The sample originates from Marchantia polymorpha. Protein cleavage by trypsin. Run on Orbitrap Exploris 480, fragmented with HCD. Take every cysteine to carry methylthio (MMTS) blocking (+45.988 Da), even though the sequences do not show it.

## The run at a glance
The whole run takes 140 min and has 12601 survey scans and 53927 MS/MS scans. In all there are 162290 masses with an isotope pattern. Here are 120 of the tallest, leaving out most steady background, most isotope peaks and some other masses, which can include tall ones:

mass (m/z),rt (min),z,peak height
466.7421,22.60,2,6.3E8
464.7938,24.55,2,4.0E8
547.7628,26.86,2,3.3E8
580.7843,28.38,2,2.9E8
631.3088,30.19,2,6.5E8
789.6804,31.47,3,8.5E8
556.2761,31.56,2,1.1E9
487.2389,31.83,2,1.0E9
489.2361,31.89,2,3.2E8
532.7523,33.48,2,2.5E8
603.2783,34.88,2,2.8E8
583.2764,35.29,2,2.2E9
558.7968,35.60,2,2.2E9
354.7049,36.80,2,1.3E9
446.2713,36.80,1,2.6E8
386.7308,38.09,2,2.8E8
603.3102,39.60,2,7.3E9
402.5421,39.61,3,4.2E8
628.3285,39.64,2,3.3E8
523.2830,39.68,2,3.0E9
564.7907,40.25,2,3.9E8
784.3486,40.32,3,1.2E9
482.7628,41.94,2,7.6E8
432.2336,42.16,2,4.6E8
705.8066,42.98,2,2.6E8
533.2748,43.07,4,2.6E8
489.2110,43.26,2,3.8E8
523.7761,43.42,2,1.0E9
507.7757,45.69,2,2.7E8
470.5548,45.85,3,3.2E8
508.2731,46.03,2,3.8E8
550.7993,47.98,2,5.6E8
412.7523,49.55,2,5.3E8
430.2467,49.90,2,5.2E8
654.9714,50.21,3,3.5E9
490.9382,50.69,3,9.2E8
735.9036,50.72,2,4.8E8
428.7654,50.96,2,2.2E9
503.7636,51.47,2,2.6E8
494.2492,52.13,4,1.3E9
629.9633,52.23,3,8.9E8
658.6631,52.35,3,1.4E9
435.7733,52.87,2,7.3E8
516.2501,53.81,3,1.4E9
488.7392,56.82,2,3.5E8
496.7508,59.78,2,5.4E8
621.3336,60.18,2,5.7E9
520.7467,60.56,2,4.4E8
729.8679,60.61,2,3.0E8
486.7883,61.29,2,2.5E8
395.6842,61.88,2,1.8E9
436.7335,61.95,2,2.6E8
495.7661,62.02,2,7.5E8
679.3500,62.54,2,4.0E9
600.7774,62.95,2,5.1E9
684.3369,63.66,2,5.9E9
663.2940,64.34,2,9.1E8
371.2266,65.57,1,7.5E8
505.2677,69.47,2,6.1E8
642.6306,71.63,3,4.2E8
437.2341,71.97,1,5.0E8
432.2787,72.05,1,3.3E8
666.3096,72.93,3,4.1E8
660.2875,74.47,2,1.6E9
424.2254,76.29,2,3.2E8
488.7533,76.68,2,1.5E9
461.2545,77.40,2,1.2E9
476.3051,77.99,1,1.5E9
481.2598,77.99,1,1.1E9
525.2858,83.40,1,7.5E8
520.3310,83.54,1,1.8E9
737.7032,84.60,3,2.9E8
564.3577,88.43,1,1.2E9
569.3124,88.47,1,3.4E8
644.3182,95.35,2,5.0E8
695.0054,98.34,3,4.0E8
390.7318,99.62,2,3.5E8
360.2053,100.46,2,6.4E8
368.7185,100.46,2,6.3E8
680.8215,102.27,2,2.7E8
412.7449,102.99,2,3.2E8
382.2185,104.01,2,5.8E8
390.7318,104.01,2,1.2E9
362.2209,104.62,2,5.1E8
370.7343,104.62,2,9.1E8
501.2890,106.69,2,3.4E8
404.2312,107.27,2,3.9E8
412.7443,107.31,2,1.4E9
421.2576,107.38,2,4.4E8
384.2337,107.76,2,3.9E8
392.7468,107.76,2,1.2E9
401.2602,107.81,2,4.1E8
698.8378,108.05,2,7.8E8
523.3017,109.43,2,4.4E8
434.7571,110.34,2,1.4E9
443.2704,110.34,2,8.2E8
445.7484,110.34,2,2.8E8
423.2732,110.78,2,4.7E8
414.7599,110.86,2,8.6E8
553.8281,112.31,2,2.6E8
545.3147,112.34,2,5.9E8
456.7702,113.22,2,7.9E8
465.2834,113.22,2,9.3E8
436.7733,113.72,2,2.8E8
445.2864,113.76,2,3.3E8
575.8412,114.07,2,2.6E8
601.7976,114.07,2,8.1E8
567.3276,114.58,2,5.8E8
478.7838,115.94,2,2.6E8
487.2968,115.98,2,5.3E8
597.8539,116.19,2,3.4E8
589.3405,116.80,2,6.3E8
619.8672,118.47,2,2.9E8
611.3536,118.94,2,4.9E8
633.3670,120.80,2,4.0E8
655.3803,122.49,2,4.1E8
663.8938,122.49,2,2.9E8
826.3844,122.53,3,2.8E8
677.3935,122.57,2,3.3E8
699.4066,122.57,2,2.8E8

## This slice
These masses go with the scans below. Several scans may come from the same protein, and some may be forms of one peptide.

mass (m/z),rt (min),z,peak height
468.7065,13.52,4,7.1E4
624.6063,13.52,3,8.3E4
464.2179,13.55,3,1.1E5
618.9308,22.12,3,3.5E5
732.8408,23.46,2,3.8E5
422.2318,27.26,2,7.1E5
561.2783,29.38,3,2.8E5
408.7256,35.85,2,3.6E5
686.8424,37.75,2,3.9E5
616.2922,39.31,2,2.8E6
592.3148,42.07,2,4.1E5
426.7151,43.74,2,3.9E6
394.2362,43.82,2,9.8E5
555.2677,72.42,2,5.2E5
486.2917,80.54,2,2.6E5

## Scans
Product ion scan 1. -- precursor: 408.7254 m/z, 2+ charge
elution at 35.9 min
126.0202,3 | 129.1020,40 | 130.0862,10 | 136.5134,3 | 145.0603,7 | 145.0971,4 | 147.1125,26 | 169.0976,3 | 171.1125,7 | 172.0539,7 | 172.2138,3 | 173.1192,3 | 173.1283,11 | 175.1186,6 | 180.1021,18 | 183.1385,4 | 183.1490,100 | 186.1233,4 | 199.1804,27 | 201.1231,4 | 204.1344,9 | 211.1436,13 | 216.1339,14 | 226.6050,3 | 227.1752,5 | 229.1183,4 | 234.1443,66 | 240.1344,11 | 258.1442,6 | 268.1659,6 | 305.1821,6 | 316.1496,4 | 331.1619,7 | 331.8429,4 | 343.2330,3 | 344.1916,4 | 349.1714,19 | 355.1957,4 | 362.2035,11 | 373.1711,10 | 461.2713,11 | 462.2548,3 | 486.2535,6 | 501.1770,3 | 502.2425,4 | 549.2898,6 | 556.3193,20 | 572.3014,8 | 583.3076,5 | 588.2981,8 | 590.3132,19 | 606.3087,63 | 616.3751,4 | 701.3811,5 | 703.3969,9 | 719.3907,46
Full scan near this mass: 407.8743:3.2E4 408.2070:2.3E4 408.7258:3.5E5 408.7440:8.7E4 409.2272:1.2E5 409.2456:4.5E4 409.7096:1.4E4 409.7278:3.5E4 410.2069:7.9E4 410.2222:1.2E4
Peptide: PLGSLDSK
Est. probability: 0.99
Not ruled out: none in contention
From: LsmAD domain-containing protein (Mp_7g15450, A0AAF6BZX9)
Peak labels:
ion	m/z
y1	147.1125
y2	234.1443
y3	349.1714
y4	462.2548
y5	549.2898
y6	606.3087
y7	719.3907
b2	211.1436
b3	268.1659
b4	355.1957
b6	583.3076
y1-18	129.1020
y1-17	130.0862
y2-18	216.1339
y3-18	331.1619
y6-18	588.2981
y7-18	701.3811
a2	183.1490
internal-GS	145.0603
internal-LG	171.1125
internal-SL-28	173.1283
internal-SL	201.1231
internal-LD	229.1183
internal-LGS-18	240.1344
internal-LGS	258.1442
internal-SLD	316.1496
internal-GSLD	373.1711

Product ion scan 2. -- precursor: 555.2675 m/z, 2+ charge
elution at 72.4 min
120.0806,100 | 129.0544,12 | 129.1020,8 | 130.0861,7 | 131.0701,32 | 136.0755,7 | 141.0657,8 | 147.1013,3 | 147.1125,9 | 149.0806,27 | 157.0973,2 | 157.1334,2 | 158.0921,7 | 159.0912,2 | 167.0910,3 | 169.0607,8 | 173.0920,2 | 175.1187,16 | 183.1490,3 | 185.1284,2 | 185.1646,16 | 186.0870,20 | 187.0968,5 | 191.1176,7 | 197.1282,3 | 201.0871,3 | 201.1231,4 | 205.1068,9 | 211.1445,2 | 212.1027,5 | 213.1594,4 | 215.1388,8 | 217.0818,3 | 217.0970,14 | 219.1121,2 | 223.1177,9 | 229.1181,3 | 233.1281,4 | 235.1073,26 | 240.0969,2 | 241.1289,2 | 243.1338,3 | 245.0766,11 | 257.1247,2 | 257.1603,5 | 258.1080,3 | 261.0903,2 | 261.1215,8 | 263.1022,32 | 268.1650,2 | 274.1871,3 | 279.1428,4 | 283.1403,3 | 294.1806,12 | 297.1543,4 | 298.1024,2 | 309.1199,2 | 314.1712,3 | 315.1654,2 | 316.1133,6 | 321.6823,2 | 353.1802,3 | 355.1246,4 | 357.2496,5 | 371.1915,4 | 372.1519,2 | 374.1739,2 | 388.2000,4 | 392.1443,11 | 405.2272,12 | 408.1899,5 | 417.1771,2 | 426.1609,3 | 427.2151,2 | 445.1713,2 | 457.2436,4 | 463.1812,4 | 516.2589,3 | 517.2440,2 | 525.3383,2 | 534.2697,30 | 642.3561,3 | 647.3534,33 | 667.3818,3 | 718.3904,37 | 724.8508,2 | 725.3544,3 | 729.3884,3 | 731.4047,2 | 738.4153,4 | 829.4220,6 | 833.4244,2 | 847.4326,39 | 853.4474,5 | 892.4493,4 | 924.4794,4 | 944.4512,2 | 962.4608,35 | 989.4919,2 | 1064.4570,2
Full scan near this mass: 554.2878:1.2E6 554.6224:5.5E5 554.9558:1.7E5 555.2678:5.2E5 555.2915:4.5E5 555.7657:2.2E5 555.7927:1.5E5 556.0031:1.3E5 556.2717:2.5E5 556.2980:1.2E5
Peptide: FDEAIEMVR
Est. probability: 0.99
Not ruled out: none in contention
From: Uncharacterized protein (AXG93_3661s1240, A0A176VJH5)
Peak labels:
ion	m/z
y1	175.1187
y2	274.1871
y3	405.2272
y4	534.2697
y5	647.3534
y6	718.3904
y7	847.4326
y8	962.4608
b2	263.1022
b3	392.1443
b4	463.1812
y1-17	158.0921
y2-17	257.1603
y3-17	388.2000
y4-18	516.2589
y4-17	517.2440
y7-18	829.4220
y8-18	944.4512
b4-18	445.1713
a2	235.1073
internal-AI-28	157.1334
internal-EA-28	173.0920
internal-AI	185.1284
internal-EA	201.0871
internal-IE-28	215.1388
internal-DE-28	217.0818
internal-IE	243.1338
internal-DE	245.0766
internal-EM	261.0903
internal-DEA-18	298.1024
internal-EAI	314.1712
internal-DEA	316.1133
internal-IEM	374.1739
Imm-F	120.0806

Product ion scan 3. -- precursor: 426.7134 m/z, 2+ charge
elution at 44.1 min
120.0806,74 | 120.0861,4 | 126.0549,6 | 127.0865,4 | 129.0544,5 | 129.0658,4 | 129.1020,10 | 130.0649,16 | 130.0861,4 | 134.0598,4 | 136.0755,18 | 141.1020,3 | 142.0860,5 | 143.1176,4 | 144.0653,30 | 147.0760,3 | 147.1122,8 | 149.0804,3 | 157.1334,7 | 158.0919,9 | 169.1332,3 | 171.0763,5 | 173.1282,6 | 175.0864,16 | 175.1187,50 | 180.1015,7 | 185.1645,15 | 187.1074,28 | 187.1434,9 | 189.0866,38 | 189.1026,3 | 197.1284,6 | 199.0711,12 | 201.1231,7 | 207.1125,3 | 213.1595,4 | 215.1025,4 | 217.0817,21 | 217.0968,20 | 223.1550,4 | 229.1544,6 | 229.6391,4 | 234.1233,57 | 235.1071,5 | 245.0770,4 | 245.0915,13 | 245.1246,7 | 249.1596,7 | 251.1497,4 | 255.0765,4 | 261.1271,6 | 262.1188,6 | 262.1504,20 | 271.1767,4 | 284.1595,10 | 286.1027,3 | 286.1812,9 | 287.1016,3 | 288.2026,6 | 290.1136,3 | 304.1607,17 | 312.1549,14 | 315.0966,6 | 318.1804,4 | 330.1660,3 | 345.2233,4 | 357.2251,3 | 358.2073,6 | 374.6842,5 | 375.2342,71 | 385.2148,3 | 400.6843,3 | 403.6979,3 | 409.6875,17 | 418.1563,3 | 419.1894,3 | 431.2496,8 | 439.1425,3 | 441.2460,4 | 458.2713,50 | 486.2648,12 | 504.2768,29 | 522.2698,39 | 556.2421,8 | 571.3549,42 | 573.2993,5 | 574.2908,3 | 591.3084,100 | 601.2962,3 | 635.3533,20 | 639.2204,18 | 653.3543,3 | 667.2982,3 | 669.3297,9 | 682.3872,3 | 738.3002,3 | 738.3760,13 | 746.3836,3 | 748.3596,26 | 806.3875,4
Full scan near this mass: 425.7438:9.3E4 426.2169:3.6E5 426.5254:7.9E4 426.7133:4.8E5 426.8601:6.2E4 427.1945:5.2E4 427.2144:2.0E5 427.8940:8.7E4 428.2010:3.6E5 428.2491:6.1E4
Peptide: NFSESLR
Est. probability: 0.99
Not ruled out: none in contention
From: LsmAD domain-containing protein (Mp_7g15450, A0AAF6BZX9)
Peak labels:
ion	m/z
y1	175.1187
y2	288.2026
y3	375.2342
y4	504.2768
y5	591.3084
y6	738.3760
b2	262.1188
y1-17	158.0919
y2-17	271.1767
y3-18	357.2251
y3-17	358.2073
y4-18	486.2648
y5-18	573.2993
b2-17	245.0915
a2	234.1233
internal-ESL-18	312.1549
internal-ESL	330.1660
Imm-F	120.0806

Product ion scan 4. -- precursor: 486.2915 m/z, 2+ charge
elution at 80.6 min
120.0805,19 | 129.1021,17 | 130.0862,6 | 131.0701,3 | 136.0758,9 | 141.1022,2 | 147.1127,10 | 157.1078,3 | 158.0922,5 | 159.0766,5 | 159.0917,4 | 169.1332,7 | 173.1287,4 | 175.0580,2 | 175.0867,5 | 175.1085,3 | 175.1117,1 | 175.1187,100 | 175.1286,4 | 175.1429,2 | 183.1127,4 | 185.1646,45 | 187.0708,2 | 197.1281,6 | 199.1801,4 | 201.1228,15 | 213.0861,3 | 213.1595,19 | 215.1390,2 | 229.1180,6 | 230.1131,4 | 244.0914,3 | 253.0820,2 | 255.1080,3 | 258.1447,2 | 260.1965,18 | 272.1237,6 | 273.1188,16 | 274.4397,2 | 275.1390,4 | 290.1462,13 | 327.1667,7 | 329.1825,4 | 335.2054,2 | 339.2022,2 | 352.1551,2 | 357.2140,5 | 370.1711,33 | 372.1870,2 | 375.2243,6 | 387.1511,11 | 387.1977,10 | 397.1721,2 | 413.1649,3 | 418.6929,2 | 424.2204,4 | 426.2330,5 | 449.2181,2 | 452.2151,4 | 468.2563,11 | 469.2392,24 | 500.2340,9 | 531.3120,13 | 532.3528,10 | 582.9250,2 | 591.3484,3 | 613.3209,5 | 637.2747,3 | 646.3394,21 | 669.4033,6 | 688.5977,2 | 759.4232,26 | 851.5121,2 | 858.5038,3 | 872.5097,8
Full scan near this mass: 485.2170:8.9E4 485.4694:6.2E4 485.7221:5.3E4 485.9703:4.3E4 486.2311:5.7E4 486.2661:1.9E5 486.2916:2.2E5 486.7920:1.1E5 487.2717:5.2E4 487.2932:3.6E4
Peptide: VLIDGVDIK
Est. probability: 0.80
Not ruled out: VLLDGVDIK (prob. 0.15)
The I/L forms fit the peaks equally well.
From: Uncharacterized protein (AXG93_3661s1240, A0A176VJH5)
Peak labels, assuming the first:
ion	m/z
y1	147.1127
y2	260.1965
y3	375.2243
y5	531.3120
y6	646.3394
y7	759.4232
y8	872.5097
b2	213.1595
y1-18	129.1021
y1-17	130.0862
y3-18	357.2140
a2	185.1646
internal-DGV	272.1237
internal-DGVD	387.1511

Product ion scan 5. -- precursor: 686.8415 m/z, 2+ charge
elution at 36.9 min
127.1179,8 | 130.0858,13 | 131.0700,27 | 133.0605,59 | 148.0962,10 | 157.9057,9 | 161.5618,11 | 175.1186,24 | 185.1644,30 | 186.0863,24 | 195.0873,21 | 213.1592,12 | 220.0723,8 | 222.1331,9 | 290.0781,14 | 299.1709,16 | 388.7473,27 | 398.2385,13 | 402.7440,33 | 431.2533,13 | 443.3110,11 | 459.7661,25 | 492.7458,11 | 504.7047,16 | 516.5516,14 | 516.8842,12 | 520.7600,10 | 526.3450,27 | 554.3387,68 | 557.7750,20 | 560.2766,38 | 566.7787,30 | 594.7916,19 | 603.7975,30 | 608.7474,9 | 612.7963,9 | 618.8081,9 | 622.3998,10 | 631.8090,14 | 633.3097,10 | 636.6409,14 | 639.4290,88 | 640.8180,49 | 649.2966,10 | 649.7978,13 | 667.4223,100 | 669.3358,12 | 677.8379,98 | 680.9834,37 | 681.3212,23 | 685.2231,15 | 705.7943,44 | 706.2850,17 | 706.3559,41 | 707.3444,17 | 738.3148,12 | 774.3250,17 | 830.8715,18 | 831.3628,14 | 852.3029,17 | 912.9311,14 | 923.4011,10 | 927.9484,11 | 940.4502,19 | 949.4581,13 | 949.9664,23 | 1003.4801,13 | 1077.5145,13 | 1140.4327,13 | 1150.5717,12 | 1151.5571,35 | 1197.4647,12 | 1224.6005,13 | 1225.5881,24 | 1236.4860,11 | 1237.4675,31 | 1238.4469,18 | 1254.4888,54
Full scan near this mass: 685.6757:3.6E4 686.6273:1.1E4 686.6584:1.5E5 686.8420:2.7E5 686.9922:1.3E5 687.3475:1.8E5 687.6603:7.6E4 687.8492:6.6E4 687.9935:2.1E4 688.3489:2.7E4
Peptide: none found

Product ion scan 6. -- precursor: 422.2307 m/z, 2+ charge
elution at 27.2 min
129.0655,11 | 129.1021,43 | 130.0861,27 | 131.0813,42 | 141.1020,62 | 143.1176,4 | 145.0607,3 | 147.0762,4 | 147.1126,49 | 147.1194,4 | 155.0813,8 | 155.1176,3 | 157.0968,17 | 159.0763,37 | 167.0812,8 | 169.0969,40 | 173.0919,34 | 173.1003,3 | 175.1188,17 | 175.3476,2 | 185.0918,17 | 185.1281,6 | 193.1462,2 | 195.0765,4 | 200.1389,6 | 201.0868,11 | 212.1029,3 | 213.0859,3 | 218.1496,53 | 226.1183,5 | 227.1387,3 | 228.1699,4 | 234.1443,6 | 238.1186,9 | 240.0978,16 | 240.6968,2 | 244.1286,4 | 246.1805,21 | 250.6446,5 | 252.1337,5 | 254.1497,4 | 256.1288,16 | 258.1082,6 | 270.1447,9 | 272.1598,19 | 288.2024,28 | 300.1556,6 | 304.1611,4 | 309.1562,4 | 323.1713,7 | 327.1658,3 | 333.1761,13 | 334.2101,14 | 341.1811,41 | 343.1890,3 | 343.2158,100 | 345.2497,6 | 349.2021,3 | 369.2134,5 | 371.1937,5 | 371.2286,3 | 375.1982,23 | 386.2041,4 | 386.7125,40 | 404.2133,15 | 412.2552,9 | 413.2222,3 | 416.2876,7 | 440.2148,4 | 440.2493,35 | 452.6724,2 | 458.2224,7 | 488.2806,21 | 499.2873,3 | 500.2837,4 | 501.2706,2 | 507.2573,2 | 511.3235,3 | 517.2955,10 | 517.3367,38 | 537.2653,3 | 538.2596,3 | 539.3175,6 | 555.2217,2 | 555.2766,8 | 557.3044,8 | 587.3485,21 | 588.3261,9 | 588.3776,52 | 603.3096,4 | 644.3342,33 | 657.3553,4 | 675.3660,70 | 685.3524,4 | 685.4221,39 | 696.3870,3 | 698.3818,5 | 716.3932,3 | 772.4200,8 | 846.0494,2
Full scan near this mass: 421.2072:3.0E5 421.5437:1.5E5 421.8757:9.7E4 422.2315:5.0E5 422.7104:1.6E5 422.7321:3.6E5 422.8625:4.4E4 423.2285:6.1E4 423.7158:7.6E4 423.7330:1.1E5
Peptide: APSALADAK
Est. probability: 0.99
Not ruled out: none in contention
From: C2H2-type domain-containing protein (AXG93_638s1280, A0A176W536)
Peak labels:
ion	m/z
y1	147.1126
y2	218.1496
y3	333.1761
y4	404.2133
y5	517.2955
y7	675.3660
y8	772.4200
y8^2+	386.7125
b2	169.0969
b3	256.1288
b4	327.1658
b5	440.2493
y1-18	129.1021
y1-17	130.0861
y2-18	200.1389
y4-18	386.2041
y5-18	499.2873
y7-18	657.3553
b3-18	238.1186
b4-18	309.1562
a2	141.1020
a5	412.2552
parent-18^2+	413.2222
internal-SAL-18	254.1497
internal-ADA	258.1082
internal-SAL	272.1598
internal-LAD	300.1556
internal-PSAL	369.2134
internal-ALAD	371.1937
internal-PSALAD	555.2766

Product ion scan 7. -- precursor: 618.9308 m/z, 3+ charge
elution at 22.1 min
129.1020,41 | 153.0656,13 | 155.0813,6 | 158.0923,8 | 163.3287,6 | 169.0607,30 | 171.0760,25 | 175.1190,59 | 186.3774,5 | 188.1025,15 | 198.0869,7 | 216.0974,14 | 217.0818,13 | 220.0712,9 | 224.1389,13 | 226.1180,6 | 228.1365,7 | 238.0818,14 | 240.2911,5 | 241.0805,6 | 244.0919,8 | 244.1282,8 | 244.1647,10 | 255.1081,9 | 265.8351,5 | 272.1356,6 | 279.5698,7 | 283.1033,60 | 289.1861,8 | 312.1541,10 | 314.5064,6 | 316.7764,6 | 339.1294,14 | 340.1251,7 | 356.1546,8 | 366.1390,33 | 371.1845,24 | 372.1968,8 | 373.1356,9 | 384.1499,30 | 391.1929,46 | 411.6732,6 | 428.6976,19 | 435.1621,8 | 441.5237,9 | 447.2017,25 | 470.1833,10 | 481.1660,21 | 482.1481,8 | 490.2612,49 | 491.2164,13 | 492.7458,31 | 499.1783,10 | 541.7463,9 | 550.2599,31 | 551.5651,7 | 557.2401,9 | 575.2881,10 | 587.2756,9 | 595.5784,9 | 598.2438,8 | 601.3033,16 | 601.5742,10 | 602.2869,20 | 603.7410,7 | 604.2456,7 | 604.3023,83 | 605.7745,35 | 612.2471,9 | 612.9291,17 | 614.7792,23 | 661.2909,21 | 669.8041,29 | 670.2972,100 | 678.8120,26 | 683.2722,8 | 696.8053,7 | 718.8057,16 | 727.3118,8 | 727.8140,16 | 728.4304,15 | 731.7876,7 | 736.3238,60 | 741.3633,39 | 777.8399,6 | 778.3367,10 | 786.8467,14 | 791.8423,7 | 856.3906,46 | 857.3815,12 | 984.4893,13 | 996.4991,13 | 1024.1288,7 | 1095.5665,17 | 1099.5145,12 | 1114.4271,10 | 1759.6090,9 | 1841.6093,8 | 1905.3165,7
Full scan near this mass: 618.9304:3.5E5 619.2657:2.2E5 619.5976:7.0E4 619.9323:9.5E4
Peptide: [Gln->pyro-Glu]-QGNTDQEDKDHNVSER
Est. probability: 0.99
Not ruled out: none in contention
From: Histone deacetylation protein Rxt3 (AXG93_2817s1250, A0A176W2R6)
Peak labels:
ion	m/z
y1	175.1190
y3	391.1929
y4	490.2612
y5	604.3023
y6	741.3633
y6^2+	371.1845
y7	856.3906
y7^2+	428.6976
y8	984.4893
y8^2+	492.7458
y9	1099.5145
y9^2+	550.2599
y10^2+	614.7792
y11^2+	678.8120
y12^2+	736.3238
y13^2+	786.8467
b2	169.0607
b3	283.1033
b4	384.1499
b5	499.1783
b10	1114.4271
b12^2+	683.2722
y1-17	158.0923
y5-17	587.2756
y9-17^2+	541.7463
y10-18^2+	605.7745
y11-18^2+	669.8041
y11-17^2+	670.2972
y12-18^2+	727.3118
y12-17^2+	727.8140
y13-18^2+	777.8399
y13-17^2+	778.3367
b4-18	366.1390
b5-18	481.1660
b5-17	482.1481
a3	255.1081
a4	356.1546
parent-18^3+	612.9291
internal-NT-28	188.1025
internal-NT-18	198.0869
internal-NT	216.0974
internal-TD	217.0818
internal-DQ	244.0919
internal-DK	244.1282
internal-DQE	373.1356

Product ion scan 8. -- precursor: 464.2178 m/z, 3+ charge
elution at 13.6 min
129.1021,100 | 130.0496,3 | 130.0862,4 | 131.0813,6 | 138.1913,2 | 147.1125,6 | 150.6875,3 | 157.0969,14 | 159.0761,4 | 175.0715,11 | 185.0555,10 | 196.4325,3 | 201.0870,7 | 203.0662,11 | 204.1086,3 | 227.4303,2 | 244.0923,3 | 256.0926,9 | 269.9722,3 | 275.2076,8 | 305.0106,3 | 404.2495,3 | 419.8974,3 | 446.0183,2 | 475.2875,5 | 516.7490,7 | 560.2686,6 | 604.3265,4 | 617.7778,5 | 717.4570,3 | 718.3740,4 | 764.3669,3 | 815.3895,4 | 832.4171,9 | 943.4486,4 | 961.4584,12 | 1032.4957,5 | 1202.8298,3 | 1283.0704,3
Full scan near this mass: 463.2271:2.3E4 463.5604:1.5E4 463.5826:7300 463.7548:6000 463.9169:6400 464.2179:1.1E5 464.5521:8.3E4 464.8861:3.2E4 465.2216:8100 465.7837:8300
Peptide: GVDSAENNEAEKK
Est. probability: 0.99
Not ruled out: none in contention
From: Uncharacterized protein (AXG93_3661s1240, A0A176VJH5)
Peak labels:
ion	m/z
y1	147.1125
y2	275.2076
y3	404.2495
y4	475.2875
y5	604.3265
y6	718.3740
y7	832.4171
y8	961.4584
y9	1032.4957
y9^2+	516.7490
y10^2+	560.2686
y11^2+	617.7778
b2	157.0969
y1-17	130.0862
y7-17	815.3895
y8-18	943.4486
a2	129.1021
internal-SA-28	131.0813
internal-SA	159.0761
internal-DS-28	175.0715
internal-DS-18	185.0555
internal-AE	201.0870
internal-DS	203.0662
internal-EN	244.0923

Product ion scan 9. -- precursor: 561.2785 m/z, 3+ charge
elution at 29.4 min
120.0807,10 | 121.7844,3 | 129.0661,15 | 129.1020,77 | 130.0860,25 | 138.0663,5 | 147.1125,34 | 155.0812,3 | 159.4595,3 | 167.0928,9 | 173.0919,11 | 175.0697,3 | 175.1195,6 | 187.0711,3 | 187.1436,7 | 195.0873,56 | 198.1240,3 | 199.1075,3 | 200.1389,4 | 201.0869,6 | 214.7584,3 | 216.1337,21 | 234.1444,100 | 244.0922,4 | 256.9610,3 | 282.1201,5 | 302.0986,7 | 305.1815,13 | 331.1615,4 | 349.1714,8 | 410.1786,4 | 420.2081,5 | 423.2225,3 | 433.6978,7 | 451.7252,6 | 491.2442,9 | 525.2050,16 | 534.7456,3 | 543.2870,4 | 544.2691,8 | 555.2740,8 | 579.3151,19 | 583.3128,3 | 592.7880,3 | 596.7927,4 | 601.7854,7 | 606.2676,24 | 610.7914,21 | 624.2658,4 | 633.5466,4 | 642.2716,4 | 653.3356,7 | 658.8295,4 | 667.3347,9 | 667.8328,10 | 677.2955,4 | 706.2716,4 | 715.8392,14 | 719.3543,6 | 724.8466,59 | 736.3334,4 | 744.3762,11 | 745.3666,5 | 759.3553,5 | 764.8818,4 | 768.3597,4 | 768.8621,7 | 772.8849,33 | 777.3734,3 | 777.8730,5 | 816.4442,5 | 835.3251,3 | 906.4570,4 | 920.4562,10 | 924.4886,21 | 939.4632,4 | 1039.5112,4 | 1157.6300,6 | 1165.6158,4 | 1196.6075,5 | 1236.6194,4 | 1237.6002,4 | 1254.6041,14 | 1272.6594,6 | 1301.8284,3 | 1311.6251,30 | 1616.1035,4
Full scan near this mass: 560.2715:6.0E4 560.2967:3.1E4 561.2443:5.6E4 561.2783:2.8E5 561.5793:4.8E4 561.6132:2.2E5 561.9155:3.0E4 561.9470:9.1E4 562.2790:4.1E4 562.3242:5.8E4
Compared with scan 1, this peptide measures about 865.38 Da heavier. Recurring here: scan 1's y1, y2 and y3.
Peptide: HGSQDGGARPLGSLDSK
Est. probability: 0.99
Not ruled out: none in contention
From: LsmAD domain-containing protein (Mp_7g15450, A0AAF6BZX9)
Peak labels:
ion	m/z
y1	147.1125
y2	234.1444
y3	349.1714
y8	816.4442
y12	1157.6300
y12^2+	579.3151
y13	1272.6594
y15^2+	744.3762
y16^2+	772.8849
b2	195.0873
b3	282.1201
b4	410.1786
b5	525.2050
b9^2+	433.6978
b13^2+	610.7914
b14^2+	667.3347
b15^2+	724.8466
b16^2+	768.3597
y1-18	129.1020
y1-17	130.0860
y2-18	216.1337
y3-18	331.1615
b13-18^2+	601.7854
b15-18^2+	715.8392
b16-18^2+	759.3553
a2	167.0928
parent-18^3+	555.2740
internal-GA	129.0661
internal-QD	244.0922
b14^2+ 13C	667.8328
b16^2+ 13C	768.8621

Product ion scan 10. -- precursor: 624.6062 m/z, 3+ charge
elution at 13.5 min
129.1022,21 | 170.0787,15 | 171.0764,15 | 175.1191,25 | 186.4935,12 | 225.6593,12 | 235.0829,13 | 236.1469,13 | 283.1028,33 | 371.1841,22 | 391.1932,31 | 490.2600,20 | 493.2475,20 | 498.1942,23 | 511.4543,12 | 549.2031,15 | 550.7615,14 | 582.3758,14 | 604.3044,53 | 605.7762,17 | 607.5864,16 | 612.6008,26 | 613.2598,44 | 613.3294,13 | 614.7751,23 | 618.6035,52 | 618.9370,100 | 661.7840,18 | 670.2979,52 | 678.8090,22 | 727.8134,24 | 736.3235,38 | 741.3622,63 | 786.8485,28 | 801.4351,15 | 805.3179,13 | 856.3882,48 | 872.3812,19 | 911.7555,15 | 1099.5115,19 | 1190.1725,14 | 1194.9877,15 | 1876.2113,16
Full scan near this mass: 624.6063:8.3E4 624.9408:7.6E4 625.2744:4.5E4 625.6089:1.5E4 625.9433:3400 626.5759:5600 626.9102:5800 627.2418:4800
Against scan 7, the neutral mass is about 17.03 Da heavier. Recurring here: that scan's y6, y6^2+, y7, y9, y10^2+, y11^2+, y12^2+ and y13^2+.
Peptide: QGNTDQEDKDHNVSER
Est. probability: 0.99
Not ruled out: none in contention
From: Histone deacetylation protein Rxt3 (AXG93_2817s1250, A0A176W2R6)
Peak labels:
ion	m/z
y1	175.1191
y3	391.1932
y4	490.2600
y5	604.3044
y6	741.3622
y6^2+	371.1841
y7	856.3882
y9	1099.5115
y10^2+	614.7751
y11^2+	678.8090
y12^2+	736.3235
y13^2+	786.8485
y15^2+	872.3812
y10-18^2+	605.7762
y11-17^2+	670.2979
y12-17^2+	727.8134
b3-17	283.1028
b5-18	498.1942
parent-18^3+	618.6035
parent-17^3+	618.9370

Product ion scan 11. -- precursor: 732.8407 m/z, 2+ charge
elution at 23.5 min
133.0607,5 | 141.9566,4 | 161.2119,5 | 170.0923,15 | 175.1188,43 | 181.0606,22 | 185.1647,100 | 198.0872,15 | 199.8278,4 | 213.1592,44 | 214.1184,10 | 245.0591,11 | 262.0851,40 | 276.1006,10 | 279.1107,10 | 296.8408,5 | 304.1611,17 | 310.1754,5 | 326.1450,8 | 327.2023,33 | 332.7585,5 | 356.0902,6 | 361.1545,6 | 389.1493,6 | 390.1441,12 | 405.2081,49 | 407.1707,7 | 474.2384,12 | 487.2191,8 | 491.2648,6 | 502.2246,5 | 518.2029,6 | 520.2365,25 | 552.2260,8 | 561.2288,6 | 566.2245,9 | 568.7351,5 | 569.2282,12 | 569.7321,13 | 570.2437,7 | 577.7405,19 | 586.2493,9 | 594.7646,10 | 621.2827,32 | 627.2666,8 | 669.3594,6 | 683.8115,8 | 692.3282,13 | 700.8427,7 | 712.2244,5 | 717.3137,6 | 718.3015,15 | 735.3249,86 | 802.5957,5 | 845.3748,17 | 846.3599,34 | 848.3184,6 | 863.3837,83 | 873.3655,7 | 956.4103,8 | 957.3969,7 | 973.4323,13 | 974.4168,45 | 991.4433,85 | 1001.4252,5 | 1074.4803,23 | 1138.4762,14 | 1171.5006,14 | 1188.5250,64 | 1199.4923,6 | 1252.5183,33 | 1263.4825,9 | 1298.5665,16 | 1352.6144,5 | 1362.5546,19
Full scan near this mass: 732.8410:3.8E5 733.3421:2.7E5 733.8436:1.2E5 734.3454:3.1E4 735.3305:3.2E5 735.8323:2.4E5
Peptide: LVNM[Oxidation]QQNTDTER
Est. probability: 0.99
Not ruled out: none in contention
From: Uncharacterized protein (AXG93_3661s1240, A0A176VJH5)
Peak labels:
ion	m/z
y1	175.1188
y2	304.1611
y3	405.2081
y4	520.2365
y5	621.2827
y6	735.3249
y7	863.3837
y8	991.4433
y9	1138.4762
y10	1252.5183
b2	213.1592
b3	327.2023
b4	474.2384
y4-18	502.2246
y6-18	717.3137
y6-17	718.3015
y7-18	845.3748
y7-17	846.3599
y8-18	973.4323
y8-17	974.4168
y8-18^2+	487.2191
y9-64	1074.4803
y9-17^2+	561.2288
y10-64	1188.5250
b3-17	310.1754
a2	185.1647
parent-64^2+	700.8427
internal-VN	214.1184
internal-NM[Oxidation]	262.0851
internal-M[Oxidation]Q	276.1006
internal-VNM[Oxidation]	361.1545
internal-NM[Oxidation]Q	390.1441
internal-NM[Oxidation]QQ	518.2029

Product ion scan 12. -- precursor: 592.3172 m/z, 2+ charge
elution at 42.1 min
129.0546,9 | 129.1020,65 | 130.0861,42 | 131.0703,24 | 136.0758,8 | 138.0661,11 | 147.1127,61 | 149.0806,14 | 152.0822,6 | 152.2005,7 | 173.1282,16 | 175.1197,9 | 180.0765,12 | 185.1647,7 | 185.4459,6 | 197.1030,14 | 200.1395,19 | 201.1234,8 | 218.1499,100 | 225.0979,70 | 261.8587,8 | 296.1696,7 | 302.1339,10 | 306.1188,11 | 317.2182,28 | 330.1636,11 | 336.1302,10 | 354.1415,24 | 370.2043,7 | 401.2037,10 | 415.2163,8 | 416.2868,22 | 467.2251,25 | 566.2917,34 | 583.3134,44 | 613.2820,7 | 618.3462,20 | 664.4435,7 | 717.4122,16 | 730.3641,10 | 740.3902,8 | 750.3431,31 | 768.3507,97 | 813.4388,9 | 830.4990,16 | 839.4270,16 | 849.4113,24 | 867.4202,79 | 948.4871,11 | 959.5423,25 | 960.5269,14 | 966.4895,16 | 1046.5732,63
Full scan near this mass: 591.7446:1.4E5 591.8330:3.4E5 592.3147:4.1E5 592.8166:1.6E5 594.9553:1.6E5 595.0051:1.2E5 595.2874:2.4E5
Peptide: HSELVSDVVAK
Est. probability: 0.99
Not ruled out: none in contention
From: C2H2-type domain-containing protein (AXG93_638s1280, A0A176W536)
Peak labels:
ion	m/z
y1	147.1127
y2	218.1499
y3	317.2182
y4	416.2868
y6	618.3462
y7	717.4122
y8	830.4990
y9	959.5423
y10	1046.5732
b2	225.0979
b3	354.1415
b4	467.2251
b5	566.2917
b7	768.3507
b8	867.4202
b9	966.4895
y1-18	129.1020
y1-17	130.0861
y2-18	200.1395
y2-17	201.1234
b3-18	336.1302
b7-18	750.3431
b8-18	849.4113
b9-18	948.4871
a2	197.1030
a8	839.4270
parent-18^2+	583.3134
internal-VSD	302.1339
internal-SEL	330.1636
internal-VSDV	401.2037
internal-LVSD	415.2163

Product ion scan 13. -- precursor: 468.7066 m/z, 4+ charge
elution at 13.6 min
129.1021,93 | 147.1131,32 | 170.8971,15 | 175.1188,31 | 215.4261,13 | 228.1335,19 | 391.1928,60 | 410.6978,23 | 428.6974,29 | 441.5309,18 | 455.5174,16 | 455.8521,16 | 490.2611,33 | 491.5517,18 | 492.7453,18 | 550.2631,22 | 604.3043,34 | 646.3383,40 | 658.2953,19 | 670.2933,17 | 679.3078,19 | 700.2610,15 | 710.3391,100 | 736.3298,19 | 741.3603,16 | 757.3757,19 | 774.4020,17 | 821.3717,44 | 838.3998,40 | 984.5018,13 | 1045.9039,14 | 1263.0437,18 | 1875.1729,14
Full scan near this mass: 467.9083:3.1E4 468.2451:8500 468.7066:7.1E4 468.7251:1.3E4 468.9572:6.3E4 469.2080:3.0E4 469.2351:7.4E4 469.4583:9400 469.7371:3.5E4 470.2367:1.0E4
The same neutral mass as scan 10, in a different charge state and at about the same time. Recurring here: scan 10's y1, y3, y4, y5, y6 and y12^2+.
Peptide: QGNTDQEDKDHNVSER
Est. probability: 0.99
Not ruled out: none in contention
From: Histone deacetylation protein Rxt3 (AXG93_2817s1250, A0A176W2R6)
Peak labels:
ion	m/z
y1	175.1188
y3	391.1928
y4	490.2611
y5	604.3043
y6	741.3603
y7^2+	428.6974
y8^2+	492.7453
y9^2+	550.2631
y12^2+	736.3298
y11-17^2+	670.2933

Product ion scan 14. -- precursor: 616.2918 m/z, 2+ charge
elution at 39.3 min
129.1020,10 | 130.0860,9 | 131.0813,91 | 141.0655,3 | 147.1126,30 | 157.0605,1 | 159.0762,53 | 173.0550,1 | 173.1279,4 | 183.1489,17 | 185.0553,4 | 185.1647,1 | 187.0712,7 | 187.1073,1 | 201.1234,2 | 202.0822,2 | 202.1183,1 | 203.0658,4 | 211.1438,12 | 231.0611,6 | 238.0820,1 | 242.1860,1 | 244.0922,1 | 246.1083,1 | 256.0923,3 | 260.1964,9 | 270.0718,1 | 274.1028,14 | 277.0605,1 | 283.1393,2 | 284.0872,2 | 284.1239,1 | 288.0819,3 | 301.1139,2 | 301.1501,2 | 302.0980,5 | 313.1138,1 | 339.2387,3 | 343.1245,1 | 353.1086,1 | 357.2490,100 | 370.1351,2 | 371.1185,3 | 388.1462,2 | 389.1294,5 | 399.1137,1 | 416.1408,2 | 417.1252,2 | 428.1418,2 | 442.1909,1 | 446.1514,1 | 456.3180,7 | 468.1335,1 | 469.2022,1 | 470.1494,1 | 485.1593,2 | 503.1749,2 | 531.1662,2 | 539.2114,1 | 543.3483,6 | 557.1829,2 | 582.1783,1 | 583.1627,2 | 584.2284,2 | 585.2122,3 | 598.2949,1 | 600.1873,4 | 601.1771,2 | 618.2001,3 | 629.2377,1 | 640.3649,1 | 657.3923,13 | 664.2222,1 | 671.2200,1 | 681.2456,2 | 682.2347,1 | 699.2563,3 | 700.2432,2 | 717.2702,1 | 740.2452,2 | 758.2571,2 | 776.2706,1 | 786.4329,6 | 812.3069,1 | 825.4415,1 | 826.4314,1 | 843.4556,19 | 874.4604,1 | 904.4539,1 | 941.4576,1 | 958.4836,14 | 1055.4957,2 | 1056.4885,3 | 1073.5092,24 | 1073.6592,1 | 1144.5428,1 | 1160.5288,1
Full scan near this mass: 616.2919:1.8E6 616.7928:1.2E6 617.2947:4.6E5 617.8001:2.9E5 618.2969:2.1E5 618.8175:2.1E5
Peptide: SADDGENSVPIK
Est. probability: 0.99
Not ruled out: none in contention
From: EVE domain-containing protein (Mp_5g17020, A0AAF6BJ77)
Peak labels:
ion	m/z
y1	147.1126
y2	260.1964
y3	357.2490
y4	456.3180
y5	543.3483
y6	657.3923
y7	786.4329
y8	843.4556
y9	958.4836
y10	1073.5092
y11	1144.5428
b2	159.0762
b3	274.1028
b4	389.1294
b5	446.1514
b8	776.2706
y1-18	129.1020
y1-17	130.0860
y2-18	242.1860
y3-18	339.2387
y6-17	640.3649
y8-18	825.4415
y8-17	826.4314
y9-17	941.4576
y10-18	1055.4957
y10-17	1056.4885
b2-18	141.0655
b3-18	256.0923
b4-18	371.1185
b5-18	428.1418
b6-18	557.1829
b7-18	671.2200
b8-18	758.2571
a2	131.0813
a3	246.1083
internal-DG	173.0550
internal-PI-28	183.1489
internal-AD	187.0712
internal-SV	187.1073
internal-NS	202.0822
internal-DD-28	203.0658
internal-PI	211.1438
internal-DD	231.0611
internal-EN	244.0922
internal-NSV-18	283.1393
internal-DDG	288.0819
internal-GEN	301.1139
internal-NSV	301.1501
internal-ADD	302.0980
internal-GENS	388.1462
internal-DGEN	416.1408
internal-DDGE	417.1252

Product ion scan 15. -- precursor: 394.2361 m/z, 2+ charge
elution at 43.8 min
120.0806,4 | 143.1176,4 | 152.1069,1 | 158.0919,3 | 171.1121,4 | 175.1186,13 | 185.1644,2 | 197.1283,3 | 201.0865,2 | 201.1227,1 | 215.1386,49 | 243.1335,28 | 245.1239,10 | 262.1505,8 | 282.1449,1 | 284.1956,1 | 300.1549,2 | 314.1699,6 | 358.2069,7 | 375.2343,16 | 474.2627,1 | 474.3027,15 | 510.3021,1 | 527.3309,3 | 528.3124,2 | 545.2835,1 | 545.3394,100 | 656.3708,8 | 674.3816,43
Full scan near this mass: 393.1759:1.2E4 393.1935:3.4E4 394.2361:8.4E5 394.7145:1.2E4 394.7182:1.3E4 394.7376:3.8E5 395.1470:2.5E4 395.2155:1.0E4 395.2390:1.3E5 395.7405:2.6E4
Peptide: LEAVLSR
Est. probability: 0.95
Not ruled out: none in contention
From: C2H2-type domain-containing protein (AXG93_638s1280, A0A176W536)
Peak labels:
ion	m/z
y1	175.1186
y2	262.1505
y3	375.2343
y4	474.3027
y5	545.3394
y6	674.3816
b2	243.1335
b3	314.1699
y1-17	158.0919
y2-17	245.1239
y3-17	358.2069
y5-18	527.3309
y5-17	528.3124
y6-18	656.3708
a2	215.1386
internal-AV-28	143.1176
internal-AV	171.1121
internal-EA	201.0865
internal-LS	201.1227
internal-EAV-18	282.1449
internal-AVL	284.1956
internal-EAV	300.1549

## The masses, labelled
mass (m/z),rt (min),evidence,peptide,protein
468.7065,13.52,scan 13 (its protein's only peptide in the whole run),QGNTDQEDKDHNVSER,Histone deacetylation protein Rxt3 (A0A176W2R6) (rests on one peptide)
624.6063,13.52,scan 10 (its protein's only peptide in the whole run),QGNTDQEDKDHNVSER,Histone deacetylation protein Rxt3 (A0A176W2R6) (rests on one peptide)
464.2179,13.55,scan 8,GVDSAENNEAEKK,Uncharacterized protein (A0A176VJH5)
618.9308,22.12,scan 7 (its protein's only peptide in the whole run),[Gln->pyro-Glu]-QGNTDQEDKDHNVSER,Histone deacetylation protein Rxt3 (A0A176W2R6) (rests on one peptide)
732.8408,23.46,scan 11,LVNM[Oxidation]QQNTDTER,Uncharacterized protein (A0A176VJH5)
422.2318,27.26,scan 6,APSALADAK,C2H2-type domain-containing protein (A0A176W536)
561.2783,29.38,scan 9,HGSQDGGARPLGSLDSK,LsmAD domain-containing protein (A0AAF6BZX9)
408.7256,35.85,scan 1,PLGSLDSK,LsmAD domain-containing protein (A0AAF6BZX9)
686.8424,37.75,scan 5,not assigned,-
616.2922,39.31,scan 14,SADDGENSVPIK,EVE domain-containing protein (A0AAF6BJ77)
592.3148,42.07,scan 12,HSELVSDVVAK,C2H2-type domain-containing protein (A0A176W536)
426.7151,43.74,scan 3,NFSESLR,LsmAD domain-containing protein (A0AAF6BZX9)
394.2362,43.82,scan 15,LEAVLSR,C2H2-type domain-containing protein (A0A176W536)
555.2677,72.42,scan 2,FDEAIEMVR,Uncharacterized protein (A0A176VJH5)
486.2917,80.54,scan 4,VLIDGVDIK (I or L uncertain),Uncharacterized protein (A0A176VJH5)

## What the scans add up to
- Scans 1, 3 and 9: 3 peptides of LsmAD domain-containing protein (Mp_7g15450, A0AAF6BZX9). These scans cover residues 543-549 and 576-592 of its 1011 residues.
- Scans 2, 4, 8 and 11: 4 peptides of Uncharacterized protein (AXG93_3661s1240, A0A176VJH5). These scans cover residues 46-54, 64-76, 1148-1156 and 1323-1334 of its 1334 residues.
- Scans 6, 12 and 15: 3 peptides of C2H2-type domain-containing protein (AXG93_638s1280, A0A176W536). These scans cover residues 445-451, 521-529 and 723-733 of its 1017 residues.